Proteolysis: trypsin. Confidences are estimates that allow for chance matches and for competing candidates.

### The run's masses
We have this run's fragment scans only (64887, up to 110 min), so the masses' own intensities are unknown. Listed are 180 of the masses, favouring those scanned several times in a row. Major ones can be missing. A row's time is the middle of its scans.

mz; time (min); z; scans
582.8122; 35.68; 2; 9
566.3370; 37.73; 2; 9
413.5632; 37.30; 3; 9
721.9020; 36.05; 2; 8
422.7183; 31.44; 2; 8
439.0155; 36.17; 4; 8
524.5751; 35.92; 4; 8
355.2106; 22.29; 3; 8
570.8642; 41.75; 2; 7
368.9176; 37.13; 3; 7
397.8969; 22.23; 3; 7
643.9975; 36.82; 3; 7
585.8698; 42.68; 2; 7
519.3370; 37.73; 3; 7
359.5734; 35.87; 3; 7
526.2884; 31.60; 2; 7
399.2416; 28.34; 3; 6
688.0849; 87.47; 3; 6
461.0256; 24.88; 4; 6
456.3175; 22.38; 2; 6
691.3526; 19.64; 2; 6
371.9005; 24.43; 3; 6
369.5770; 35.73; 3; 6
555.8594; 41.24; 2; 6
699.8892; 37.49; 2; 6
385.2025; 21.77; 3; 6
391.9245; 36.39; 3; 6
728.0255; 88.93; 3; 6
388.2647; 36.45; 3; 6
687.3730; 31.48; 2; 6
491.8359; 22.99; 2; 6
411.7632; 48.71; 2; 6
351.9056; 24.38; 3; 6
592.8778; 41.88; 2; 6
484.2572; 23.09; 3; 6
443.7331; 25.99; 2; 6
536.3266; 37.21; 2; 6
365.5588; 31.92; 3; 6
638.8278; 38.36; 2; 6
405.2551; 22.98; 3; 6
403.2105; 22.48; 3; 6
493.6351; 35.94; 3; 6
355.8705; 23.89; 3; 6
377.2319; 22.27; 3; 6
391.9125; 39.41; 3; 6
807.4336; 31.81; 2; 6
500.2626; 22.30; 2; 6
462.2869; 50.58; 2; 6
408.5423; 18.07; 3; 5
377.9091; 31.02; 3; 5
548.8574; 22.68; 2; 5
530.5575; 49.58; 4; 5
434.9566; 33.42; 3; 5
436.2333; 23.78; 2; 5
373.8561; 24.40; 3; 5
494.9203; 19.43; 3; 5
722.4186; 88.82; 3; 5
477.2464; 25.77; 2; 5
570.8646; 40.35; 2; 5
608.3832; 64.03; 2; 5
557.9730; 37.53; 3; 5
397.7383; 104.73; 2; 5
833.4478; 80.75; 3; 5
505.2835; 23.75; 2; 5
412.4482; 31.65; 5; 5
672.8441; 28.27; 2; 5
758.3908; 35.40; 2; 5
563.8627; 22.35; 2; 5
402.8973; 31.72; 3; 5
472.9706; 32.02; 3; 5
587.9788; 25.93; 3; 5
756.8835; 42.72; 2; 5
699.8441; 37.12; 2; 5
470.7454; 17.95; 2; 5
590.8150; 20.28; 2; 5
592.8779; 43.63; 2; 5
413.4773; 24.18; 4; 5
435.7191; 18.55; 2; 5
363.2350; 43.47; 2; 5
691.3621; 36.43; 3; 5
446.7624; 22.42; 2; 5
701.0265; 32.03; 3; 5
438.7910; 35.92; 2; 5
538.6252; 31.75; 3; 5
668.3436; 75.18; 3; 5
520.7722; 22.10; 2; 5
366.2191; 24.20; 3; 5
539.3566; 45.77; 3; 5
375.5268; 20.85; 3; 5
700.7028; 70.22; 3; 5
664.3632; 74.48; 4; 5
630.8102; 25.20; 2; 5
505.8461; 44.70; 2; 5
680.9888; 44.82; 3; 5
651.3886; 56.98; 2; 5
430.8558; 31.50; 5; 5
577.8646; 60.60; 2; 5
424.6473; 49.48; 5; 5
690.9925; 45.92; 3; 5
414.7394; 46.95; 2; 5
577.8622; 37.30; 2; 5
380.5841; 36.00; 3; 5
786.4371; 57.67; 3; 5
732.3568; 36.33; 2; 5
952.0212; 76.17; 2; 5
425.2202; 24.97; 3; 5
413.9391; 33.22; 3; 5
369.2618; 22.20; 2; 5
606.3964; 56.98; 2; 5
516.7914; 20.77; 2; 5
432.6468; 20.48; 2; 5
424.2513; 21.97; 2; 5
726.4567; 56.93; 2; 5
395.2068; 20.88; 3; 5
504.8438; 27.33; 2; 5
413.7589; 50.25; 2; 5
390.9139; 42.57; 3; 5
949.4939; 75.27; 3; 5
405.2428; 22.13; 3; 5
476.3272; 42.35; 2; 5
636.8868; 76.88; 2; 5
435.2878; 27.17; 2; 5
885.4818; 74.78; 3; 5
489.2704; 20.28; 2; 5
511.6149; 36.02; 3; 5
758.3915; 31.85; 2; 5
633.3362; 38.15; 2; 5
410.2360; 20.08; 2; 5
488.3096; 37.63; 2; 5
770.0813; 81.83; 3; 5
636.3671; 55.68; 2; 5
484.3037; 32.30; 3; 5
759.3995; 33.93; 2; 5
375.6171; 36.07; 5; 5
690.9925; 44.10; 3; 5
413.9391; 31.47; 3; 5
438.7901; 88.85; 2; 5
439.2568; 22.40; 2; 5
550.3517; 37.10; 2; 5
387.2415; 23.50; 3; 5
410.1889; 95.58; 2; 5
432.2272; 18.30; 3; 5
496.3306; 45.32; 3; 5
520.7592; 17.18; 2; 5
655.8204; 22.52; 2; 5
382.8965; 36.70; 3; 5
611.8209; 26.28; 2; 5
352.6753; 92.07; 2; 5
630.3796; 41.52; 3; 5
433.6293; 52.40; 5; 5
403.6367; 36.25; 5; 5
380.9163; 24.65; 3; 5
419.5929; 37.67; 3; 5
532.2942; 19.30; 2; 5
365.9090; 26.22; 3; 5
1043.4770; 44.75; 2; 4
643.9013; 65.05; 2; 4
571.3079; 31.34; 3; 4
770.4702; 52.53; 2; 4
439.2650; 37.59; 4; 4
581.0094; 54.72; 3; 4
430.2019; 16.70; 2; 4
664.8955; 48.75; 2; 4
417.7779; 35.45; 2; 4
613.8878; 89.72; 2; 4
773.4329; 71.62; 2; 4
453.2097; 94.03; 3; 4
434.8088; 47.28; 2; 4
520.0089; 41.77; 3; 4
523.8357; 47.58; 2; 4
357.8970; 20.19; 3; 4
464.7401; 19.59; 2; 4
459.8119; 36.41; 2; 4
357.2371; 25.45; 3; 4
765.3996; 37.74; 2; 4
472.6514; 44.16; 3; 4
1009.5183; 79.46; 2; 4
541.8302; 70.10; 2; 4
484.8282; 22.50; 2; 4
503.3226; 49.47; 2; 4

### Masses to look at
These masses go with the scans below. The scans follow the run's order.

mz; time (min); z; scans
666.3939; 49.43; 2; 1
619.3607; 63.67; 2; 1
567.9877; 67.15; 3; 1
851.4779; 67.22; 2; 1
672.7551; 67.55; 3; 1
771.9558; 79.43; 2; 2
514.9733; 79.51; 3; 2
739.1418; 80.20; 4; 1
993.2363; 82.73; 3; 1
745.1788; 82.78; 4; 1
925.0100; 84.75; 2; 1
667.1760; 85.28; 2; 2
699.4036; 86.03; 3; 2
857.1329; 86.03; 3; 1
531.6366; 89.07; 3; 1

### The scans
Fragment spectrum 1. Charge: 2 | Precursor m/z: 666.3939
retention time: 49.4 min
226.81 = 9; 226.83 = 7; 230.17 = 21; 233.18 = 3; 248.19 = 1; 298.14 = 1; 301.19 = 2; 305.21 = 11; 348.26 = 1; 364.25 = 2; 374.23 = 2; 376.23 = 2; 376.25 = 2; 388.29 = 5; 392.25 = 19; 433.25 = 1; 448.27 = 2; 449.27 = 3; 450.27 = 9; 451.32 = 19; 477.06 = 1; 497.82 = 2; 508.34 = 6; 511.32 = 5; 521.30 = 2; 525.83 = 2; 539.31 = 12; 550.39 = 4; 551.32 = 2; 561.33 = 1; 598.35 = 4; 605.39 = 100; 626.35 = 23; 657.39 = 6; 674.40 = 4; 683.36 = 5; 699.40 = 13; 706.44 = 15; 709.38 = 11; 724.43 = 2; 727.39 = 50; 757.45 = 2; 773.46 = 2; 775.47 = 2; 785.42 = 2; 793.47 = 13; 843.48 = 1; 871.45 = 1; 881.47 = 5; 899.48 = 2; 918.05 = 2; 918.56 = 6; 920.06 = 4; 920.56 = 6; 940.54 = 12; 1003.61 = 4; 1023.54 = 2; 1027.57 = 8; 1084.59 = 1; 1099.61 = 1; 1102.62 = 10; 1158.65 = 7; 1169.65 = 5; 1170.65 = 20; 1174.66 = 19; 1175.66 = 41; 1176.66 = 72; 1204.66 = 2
Assignments: whole tag = 305.21, a1 = 364.25, b1 = 392.25, y1 = 451.32, y2 = 508.34, a2 = 511.32, b2-H2O = 521.30, b2 = 539.31, a3 = 598.35, y3 = 605.39, b3 = 626.35, p-H2O++ = 657.39, a4 = 699.40, y4 = 706.44, b4-H2O = 709.38, b4 = 727.39, y5-H2O = 775.47, y5 = 793.47, b6 = 881.47, y6 = 940.54
Top hit: (+304.21)-SFSTPGK(+304.21) [99%]

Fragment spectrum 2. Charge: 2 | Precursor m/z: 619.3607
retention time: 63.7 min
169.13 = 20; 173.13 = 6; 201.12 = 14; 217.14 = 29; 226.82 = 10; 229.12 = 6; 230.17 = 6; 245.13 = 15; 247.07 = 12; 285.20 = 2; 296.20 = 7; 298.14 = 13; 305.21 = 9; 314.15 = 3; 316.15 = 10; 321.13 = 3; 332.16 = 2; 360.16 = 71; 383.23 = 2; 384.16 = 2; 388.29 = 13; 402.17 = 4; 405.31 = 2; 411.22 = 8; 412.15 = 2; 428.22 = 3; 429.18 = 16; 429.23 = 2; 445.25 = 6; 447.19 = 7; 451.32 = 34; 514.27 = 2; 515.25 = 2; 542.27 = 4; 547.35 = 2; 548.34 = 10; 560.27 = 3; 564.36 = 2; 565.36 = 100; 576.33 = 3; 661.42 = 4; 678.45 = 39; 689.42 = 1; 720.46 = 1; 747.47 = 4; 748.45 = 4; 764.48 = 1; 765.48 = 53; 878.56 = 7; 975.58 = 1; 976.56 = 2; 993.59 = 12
Assignments: internal LS-CO = 173.13, internal LS = 201.12, a2 = 217.14, internal DL = 229.12, b2 = 245.13, internal MD = 247.07, internal DLS-H2O = 298.14, whole tag = 305.21, internal DLS = 316.15, a3 = 332.16, b3 = 360.16, internal DLSI = 429.23, internal MDLS = 447.19, y1 = 451.32, b5-H2O = 542.27, y2-H2O = 547.35, y2-NH3 = 548.34, b5 = 560.27, y2 = 565.36, y3-NH3 = 661.42, y3 = 678.45, y4-H2O = 747.47, y4-NH3 = 748.45, y4 = 765.48, y5 = 878.56, y6-H2O = 975.58, y6-NH3 = 976.56, y6 = 993.59
Top hit: LMDLSINK(+304.21) [99%]

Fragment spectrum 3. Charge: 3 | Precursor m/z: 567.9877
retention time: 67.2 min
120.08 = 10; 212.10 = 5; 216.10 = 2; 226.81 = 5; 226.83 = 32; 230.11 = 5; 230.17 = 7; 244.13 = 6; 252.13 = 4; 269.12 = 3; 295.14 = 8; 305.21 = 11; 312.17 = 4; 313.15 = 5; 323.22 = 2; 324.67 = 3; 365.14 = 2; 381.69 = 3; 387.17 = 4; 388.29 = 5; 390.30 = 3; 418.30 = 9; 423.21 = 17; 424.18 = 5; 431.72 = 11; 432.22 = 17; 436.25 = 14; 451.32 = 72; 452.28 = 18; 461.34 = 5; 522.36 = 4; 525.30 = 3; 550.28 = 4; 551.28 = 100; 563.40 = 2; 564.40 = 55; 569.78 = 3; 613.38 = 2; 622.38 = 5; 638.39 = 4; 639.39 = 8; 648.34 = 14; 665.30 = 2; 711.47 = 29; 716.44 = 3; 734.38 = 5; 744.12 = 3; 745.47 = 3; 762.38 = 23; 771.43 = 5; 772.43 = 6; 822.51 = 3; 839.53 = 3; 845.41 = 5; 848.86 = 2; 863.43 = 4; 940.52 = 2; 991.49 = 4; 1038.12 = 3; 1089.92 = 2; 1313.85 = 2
Assignments: imm F = 120.08, internal PN = 212.10, internal NT = 216.10, internal TQ = 230.11, internal PNT-H2O = 295.14, whole tag = 305.21, internal PNT = 313.15, b1 = 436.25, y1 = 451.32, b2 = 551.28, y2 = 564.40, b3 = 648.34, y3 = 711.47, a4 = 734.38, b4 = 762.38, y4-NH3 = 822.51, y4 = 839.53, b5-H2O = 845.41, b5 = 863.43, b6 = 991.49
Top hit: (+304.21)-MDPNTQFLK(+304.21) [99%]

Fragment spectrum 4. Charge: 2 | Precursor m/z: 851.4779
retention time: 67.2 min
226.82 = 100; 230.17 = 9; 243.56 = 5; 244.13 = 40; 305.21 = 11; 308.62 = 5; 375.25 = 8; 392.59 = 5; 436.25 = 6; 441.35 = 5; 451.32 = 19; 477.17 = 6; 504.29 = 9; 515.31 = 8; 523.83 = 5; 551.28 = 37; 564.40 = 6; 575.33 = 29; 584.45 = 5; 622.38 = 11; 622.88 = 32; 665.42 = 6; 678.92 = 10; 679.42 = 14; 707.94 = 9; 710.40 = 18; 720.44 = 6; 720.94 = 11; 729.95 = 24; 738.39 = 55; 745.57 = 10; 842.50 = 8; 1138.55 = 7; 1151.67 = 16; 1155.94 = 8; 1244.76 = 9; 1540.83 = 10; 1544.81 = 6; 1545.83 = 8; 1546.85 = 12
The same neutral mass as scan 3, in a different charge state and at about the same time. Shared peaks include scan 3's b1, b2, y1 and y2.
Assignments: whole tag = 305.21, b1 = 436.25, y1 = 451.32, b2 = 551.28, y2 = 564.40, b7 = 1138.55, y7 = 1151.67
Top hit: (+304.21)-MDPNTQFLK(+304.21) [95%]

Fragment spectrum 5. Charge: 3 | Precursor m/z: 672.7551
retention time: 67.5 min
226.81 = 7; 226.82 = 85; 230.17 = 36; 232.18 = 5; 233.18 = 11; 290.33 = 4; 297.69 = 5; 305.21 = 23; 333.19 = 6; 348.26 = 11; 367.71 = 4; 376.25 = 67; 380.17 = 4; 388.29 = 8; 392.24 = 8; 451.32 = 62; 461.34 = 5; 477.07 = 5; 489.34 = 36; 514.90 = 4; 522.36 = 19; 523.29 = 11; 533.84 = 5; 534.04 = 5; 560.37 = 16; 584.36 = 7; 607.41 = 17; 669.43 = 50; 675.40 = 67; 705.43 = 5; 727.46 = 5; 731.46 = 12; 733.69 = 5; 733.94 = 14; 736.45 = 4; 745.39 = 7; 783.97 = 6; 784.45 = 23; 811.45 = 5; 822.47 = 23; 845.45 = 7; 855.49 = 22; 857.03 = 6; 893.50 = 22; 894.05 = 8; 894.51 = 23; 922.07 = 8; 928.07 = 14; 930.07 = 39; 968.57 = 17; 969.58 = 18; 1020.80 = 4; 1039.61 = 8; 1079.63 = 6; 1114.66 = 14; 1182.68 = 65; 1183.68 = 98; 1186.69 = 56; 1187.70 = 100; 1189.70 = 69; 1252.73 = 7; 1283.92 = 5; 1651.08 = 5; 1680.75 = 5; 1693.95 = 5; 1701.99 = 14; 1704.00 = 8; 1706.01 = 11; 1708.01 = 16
Assignments: whole tag = 305.21, b1 = 392.24, y1 = 451.32, b4++ = 533.84, b5++ = 584.36, y3 = 607.41, b7++ = 705.43, b8++ = 733.94, y4 = 736.45, y7 = 1079.63
Top hit: (+304.21)-SIK(+304.21)ETLEGVK(+304.21) [90%]
Probably mixed in: (+304.21)-ALADFAK(+304.21), charge 2, m/z 672.41; its peaks: b2 = 489.34, y2 = 522.36, b3 = 560.37, y3 = 669.43, b4 = 675.40, y4 = 784.45, b5 = 822.47, y5 = 855.49, b6 = 893.50, y6 = 968.57

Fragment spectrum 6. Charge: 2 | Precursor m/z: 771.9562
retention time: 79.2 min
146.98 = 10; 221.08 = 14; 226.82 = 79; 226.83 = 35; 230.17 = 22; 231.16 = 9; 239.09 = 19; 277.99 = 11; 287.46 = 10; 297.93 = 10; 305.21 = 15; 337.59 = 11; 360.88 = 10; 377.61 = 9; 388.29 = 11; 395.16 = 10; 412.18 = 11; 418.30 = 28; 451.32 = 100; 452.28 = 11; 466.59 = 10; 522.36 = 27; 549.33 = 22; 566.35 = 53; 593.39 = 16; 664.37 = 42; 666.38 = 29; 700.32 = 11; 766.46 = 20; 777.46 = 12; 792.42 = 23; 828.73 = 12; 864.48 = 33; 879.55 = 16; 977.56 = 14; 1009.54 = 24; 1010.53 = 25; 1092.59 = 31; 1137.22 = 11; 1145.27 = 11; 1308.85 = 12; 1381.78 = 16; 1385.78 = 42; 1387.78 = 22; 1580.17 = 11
Assignments: whole tag = 305.21, b1 = 418.30, y1 = 451.32, b2 = 549.33, y2 = 566.35, b3 = 664.37, y4 = 766.46, b4 = 777.46, b5 = 864.48, y5 = 879.55, b6 = 977.56, b7 = 1092.59
Top hit: (+304.21)-LMDLSIN(+0.98)K(+304.21) [99%]

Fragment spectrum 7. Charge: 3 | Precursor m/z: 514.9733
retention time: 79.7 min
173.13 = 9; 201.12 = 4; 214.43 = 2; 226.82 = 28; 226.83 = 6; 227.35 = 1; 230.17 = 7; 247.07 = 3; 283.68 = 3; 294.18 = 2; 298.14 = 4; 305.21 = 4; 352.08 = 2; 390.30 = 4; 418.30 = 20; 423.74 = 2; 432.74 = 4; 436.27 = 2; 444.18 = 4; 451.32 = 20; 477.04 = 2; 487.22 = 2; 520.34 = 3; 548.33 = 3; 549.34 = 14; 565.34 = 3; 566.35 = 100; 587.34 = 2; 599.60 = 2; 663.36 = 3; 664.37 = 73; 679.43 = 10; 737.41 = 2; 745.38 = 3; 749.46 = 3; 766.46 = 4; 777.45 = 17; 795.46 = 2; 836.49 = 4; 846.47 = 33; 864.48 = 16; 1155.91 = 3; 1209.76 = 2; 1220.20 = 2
The same neutral mass as scan 6, in a different charge state and at about the same time. Recurring here: scan 6's b1, b2, b3, b4, b5, y1, y2 and y4.
Assignments: internal LS-CO = 173.13, internal LS = 201.12, internal MD = 247.07, y2++ = 283.68, whole tag = 305.21, a1 = 390.30, b1 = 418.30, y1 = 451.32, y2-H2O = 548.33, b2 = 549.34, y2 = 566.35, b3 = 664.37, y3 = 679.43, y4 = 766.46, b4 = 777.45, a5 = 836.49, b5-H2O = 846.47, b5 = 864.48
Top hit: (+304.21)-LMDLSIN(+0.98)K(+304.21) [99%]

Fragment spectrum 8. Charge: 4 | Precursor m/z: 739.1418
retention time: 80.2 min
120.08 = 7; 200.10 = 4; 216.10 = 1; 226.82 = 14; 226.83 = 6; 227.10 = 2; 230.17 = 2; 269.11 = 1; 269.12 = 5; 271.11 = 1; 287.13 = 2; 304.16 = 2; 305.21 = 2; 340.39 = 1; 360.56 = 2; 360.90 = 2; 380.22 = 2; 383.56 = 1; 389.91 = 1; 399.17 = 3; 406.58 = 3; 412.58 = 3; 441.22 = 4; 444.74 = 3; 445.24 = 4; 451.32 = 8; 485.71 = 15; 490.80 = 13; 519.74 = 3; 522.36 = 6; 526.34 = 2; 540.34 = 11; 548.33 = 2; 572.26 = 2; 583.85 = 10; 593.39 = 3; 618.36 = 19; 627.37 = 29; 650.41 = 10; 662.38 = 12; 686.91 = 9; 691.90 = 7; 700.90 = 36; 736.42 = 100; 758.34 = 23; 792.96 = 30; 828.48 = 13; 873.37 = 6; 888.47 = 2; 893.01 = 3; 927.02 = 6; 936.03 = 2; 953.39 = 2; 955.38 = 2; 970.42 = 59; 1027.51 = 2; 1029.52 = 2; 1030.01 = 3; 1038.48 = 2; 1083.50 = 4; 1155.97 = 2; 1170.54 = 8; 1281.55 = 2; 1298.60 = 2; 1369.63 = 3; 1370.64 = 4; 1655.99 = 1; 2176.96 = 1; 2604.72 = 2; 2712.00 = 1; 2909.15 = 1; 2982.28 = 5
Assignments: imm F = 120.08, internal AQ = 200.10, internal QS = 216.10, internal MH = 269.11, y2-NH3 = 287.13, y2 = 304.16, whole tag = 305.21, internal PDW = 399.17, y3 = 441.22, y7++ = 485.71, b3++ = 490.80, b4++ = 540.34, y4 = 572.26, b5++ = 583.85, b6-H2O++ = 618.36, b6++ = 627.37, b7-H2O++ = 691.90, b7++ = 700.90, b8++ = 736.42, y5 = 758.34, b9++ = 792.96, b10++ = 828.48, y6 = 873.37, b12-H2O++ = 927.02, b12++ = 936.03, y7-NH3 = 953.39, y7 = 970.42, y8 = 1083.50, y9 = 1170.54, y10-NH3 = 1281.55, y10 = 1298.60, y11 = 1369.63, y11 iso1 = 1370.64
Top hit: (+304.21)-EK(+304.21)NVSSFAIAQSIPDWMHER [98%]

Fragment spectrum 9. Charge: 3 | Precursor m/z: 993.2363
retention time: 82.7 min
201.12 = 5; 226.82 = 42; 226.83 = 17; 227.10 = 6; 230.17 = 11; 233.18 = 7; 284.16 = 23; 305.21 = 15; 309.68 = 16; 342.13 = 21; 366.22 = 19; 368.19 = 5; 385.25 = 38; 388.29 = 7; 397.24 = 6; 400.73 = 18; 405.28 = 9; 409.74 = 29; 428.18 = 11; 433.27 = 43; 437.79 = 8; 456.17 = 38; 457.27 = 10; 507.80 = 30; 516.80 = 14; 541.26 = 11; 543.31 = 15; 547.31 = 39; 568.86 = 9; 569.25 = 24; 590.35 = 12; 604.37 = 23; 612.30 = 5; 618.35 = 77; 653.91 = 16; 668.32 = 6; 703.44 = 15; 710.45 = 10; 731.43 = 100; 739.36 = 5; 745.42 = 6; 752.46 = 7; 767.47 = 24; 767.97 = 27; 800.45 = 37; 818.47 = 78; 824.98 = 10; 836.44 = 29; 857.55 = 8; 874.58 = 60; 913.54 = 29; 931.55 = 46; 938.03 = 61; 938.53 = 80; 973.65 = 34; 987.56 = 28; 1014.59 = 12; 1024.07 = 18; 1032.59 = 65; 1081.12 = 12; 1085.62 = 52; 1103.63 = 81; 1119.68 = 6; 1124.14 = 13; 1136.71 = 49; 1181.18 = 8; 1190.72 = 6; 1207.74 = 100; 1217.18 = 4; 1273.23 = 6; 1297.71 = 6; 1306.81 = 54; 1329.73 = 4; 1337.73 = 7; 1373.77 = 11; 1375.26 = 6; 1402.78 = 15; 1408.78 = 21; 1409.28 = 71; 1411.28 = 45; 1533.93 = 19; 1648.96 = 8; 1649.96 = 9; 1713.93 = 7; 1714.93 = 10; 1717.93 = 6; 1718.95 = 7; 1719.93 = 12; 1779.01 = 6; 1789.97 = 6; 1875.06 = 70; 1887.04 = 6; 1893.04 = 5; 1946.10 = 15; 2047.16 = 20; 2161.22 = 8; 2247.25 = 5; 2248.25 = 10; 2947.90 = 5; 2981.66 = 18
Assignments: internal LS = 201.12, internal PE = 227.10, whole tag = 305.21, internal PED = 342.13, y3 = 385.25, a1 = 405.28, b1 = 433.27, y5++ = 437.79, internal PEDN = 456.17, b2 = 547.31, y7++ = 568.86, internal PEDNL = 569.25, a3 = 590.35, y8++ = 604.37, b3 = 618.35, y9++ = 653.91, internal PEDNLV = 668.32, a4 = 703.44, y10++ = 710.45, b4 = 731.43, internal YVGK(+304.21) = 752.46, y11++ = 767.47, y11++ iso1 = 767.97, b5-H2O = 800.45, b5 = 818.47, y12++ = 824.98, y5-NH3 = 857.55, y5 = 874.58, b6-H2O = 913.54, b6 = 931.55, y14++ = 938.03, y14++ iso1 = 938.53, y6 = 973.65, p-NH3+++ = 987.56, b7-H2O = 1014.59, y16++ = 1024.07, b7 = 1032.59, b8-H2O = 1085.62, b8 = 1103.63, y7-NH3 = 1119.68, y18++ = 1124.14, y7 = 1136.71, y8-NH3 = 1190.72, y8 = 1207.74, y9 = 1306.81, b10 = 1329.73, y11 = 1533.93, y12 = 1648.96, y12 iso1 = 1649.96, y14 = 1875.06, y15 = 1946.10, y16 = 2047.16, y18 = 2247.25, y18 iso1 = 2248.25
Top hit: (+304.21)-QNALSITAPEDNLVAYVGK(+304.21)PIR [99%]

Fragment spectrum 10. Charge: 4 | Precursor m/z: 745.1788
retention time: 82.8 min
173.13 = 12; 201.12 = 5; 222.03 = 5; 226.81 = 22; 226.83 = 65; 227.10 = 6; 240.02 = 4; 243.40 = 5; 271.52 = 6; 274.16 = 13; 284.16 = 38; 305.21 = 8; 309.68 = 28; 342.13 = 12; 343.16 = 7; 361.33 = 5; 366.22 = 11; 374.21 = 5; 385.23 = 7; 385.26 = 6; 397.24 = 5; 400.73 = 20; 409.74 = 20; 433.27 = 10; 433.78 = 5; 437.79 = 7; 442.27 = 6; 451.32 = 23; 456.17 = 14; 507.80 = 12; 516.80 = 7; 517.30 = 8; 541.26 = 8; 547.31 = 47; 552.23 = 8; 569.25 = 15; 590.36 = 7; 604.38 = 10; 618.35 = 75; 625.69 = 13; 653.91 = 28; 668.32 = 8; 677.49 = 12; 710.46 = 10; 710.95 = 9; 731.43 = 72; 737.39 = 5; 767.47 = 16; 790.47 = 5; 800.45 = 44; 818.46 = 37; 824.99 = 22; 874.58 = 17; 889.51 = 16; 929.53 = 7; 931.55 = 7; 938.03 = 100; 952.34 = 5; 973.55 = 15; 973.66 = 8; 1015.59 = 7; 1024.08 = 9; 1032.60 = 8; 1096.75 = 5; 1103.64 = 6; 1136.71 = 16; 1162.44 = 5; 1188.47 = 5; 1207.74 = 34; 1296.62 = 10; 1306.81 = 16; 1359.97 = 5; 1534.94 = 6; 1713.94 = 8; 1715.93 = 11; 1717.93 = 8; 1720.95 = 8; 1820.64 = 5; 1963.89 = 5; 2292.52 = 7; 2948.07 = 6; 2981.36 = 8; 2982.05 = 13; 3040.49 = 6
Same neutral mass as scan 9, in a different charge state and at about the same time. Recurring here: that scan's y8++, y9, y9++, y10++, y11++, y12++, y14++ and y16++.
Assignments: internal LS-CO = 173.13, internal LS = 201.12, internal PE = 227.10, whole tag = 305.21, internal PED = 342.13, internal DNL = 343.16, y3 = 385.26, b1 = 433.27, y5++ = 437.79, internal PEDN = 456.17, b2 = 547.31, internal PEDNL = 569.25, a3 = 590.36, y8++ = 604.38, b3 = 618.35, y14+++ = 625.69, y9++ = 653.91, internal PEDNLV = 668.32, y10++ = 710.46, b4 = 731.43, y11++ = 767.47, a5 = 790.47, b5-H2O = 800.45, b5 = 818.46, y12++ = 824.99, y5 = 874.58, y13++ = 889.51, y14-NH3++ = 929.53, b6 = 931.55, y14++ = 938.03, y15++ = 973.55, y16++ = 1024.08, b7 = 1032.60, b8 = 1103.64, y7 = 1136.71, y8 = 1207.74, y9 = 1306.81
Top hit: (+304.21)-QNALSITAPEDNLVAYVGK(+304.21)PIR [99%]

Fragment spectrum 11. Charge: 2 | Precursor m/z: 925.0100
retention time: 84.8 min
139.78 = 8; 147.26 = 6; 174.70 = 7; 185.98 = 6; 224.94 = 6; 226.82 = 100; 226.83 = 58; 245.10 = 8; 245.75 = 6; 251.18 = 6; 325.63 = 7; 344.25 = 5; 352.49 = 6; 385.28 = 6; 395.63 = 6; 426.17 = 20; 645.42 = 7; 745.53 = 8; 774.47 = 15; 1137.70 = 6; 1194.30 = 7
Assignments: -
Top hit: no peptide assigned

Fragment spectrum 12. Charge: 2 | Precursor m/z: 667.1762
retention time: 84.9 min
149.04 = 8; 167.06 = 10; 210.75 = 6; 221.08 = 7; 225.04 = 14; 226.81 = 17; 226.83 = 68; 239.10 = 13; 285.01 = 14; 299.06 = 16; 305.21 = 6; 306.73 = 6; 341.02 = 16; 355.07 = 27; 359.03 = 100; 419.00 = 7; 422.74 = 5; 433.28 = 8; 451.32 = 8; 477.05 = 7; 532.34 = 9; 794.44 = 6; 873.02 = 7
Assignments: -
Top hit: no peptide assigned

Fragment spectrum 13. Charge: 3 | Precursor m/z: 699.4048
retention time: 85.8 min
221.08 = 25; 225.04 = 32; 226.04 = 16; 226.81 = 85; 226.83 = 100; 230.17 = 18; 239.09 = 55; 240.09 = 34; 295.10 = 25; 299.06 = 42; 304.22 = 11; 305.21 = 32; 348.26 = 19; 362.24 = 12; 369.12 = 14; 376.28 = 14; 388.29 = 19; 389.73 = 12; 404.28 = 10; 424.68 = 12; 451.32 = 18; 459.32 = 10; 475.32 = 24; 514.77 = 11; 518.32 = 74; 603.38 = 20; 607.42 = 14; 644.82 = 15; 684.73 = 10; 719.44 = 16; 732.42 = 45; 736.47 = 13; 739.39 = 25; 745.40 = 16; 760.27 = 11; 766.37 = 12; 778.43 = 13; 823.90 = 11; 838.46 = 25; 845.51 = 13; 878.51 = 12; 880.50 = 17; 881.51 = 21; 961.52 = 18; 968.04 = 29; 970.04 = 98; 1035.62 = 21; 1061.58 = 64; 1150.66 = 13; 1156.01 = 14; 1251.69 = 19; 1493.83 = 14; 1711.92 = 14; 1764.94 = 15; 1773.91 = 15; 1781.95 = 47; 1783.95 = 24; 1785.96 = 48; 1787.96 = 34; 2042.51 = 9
Assignments: y2++ = 304.22, whole tag = 305.21, b1 = 362.24, b2 = 475.32, y5++ = 518.32, b3 = 603.38, y2 = 607.42, y3-NH3 = 719.44, b4 = 732.42, y3 = 736.47, b5 = 845.51, y5 = 1035.62, b7 = 1061.58, y6 = 1150.66, y7 = 1251.69, y9 = 1493.83
Top hit: (+304.21)-GLQEITDWIEK(+304.21)R [99%]

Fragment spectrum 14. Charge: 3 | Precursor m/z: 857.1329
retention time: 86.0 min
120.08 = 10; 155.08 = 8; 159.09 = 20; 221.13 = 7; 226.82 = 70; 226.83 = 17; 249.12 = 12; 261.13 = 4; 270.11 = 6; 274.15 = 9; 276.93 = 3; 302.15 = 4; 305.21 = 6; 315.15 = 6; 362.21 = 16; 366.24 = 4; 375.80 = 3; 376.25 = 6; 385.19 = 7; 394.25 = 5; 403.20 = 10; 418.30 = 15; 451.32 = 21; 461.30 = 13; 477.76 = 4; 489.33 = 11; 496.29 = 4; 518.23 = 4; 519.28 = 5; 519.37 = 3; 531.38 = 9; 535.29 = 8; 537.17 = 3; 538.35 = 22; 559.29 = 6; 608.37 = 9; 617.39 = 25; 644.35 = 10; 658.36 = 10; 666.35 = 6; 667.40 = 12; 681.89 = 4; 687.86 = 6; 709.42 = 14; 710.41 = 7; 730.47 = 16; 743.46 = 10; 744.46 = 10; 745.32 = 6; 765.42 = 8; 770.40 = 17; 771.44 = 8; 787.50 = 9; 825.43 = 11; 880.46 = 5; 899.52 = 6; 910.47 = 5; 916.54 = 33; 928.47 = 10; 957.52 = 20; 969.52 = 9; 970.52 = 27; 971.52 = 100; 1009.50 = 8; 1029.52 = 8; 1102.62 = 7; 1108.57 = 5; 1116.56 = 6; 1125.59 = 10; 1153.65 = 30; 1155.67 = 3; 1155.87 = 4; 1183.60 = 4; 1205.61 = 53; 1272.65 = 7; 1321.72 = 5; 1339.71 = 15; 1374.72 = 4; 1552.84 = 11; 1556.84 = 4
Assignments: imm W = 159.09, whole tag = 305.21, b1 = 376.25, b2 = 489.33, internal PVWL = 496.29, y4 = 559.29, b3 = 617.39, y5 = 658.36, b4 = 730.47, y6 = 771.44, b5 = 787.50, b6-NH3 = 899.52, b6 = 916.54, y7 = 957.52, b7 = 1102.62, y9 = 1153.65, y11 = 1339.71
Top hit: (+304.21)-ALQIGEWQGEPVWLVQQQR [99%]

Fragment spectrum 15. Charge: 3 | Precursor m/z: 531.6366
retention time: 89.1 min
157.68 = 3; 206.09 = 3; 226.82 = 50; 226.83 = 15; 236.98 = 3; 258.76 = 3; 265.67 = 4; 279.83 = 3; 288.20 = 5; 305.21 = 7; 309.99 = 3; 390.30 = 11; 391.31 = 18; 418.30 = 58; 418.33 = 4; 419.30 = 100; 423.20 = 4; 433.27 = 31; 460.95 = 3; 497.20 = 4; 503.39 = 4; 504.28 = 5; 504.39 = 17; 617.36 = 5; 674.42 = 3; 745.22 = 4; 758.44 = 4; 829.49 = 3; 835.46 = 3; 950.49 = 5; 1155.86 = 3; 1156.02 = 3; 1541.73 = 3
Assignments: y2 = 288.20, whole tag = 305.21, b1 = 433.27, y4 = 504.28, y5 = 617.36, b4 = 758.44, y7 = 835.46, y8 = 950.49
Top hit: (+304.21)-QPLDAFLSELR [90%]

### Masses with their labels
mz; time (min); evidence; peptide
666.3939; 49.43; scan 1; (+304.21)-SFSTPGK(+304.21)
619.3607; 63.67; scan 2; LMDLSINK(+304.21)
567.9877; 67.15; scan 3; (+304.21)-MDPNTQFLK(+304.21)
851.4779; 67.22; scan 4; (+304.21)-MDPNTQFLK(+304.21)
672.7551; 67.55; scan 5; (+304.21)-SIK(+304.21)ETLEGVK(+304.21)
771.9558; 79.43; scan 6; (+304.21)-LMDLSIN(+0.98)K(+304.21)
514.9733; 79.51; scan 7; (+304.21)-LMDLSIN(+0.98)K(+304.21)
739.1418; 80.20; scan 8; (+304.21)-EK(+304.21)NVSSFAIAQSIPDWMHER
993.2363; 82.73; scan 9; (+304.21)-QNALSITAPEDNLVAYVGK(+304.21)PIR
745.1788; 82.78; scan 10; (+304.21)-QNALSITAPEDNLVAYVGK(+304.21)PIR
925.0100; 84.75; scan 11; unknown
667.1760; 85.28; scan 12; unknown
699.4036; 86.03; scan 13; (+304.21)-GLQEITDWIEK(+304.21)R
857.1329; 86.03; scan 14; (+304.21)-ALQIGEWQGEPVWLVQQQR
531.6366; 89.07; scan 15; (+304.21)-QPLDAFLSELR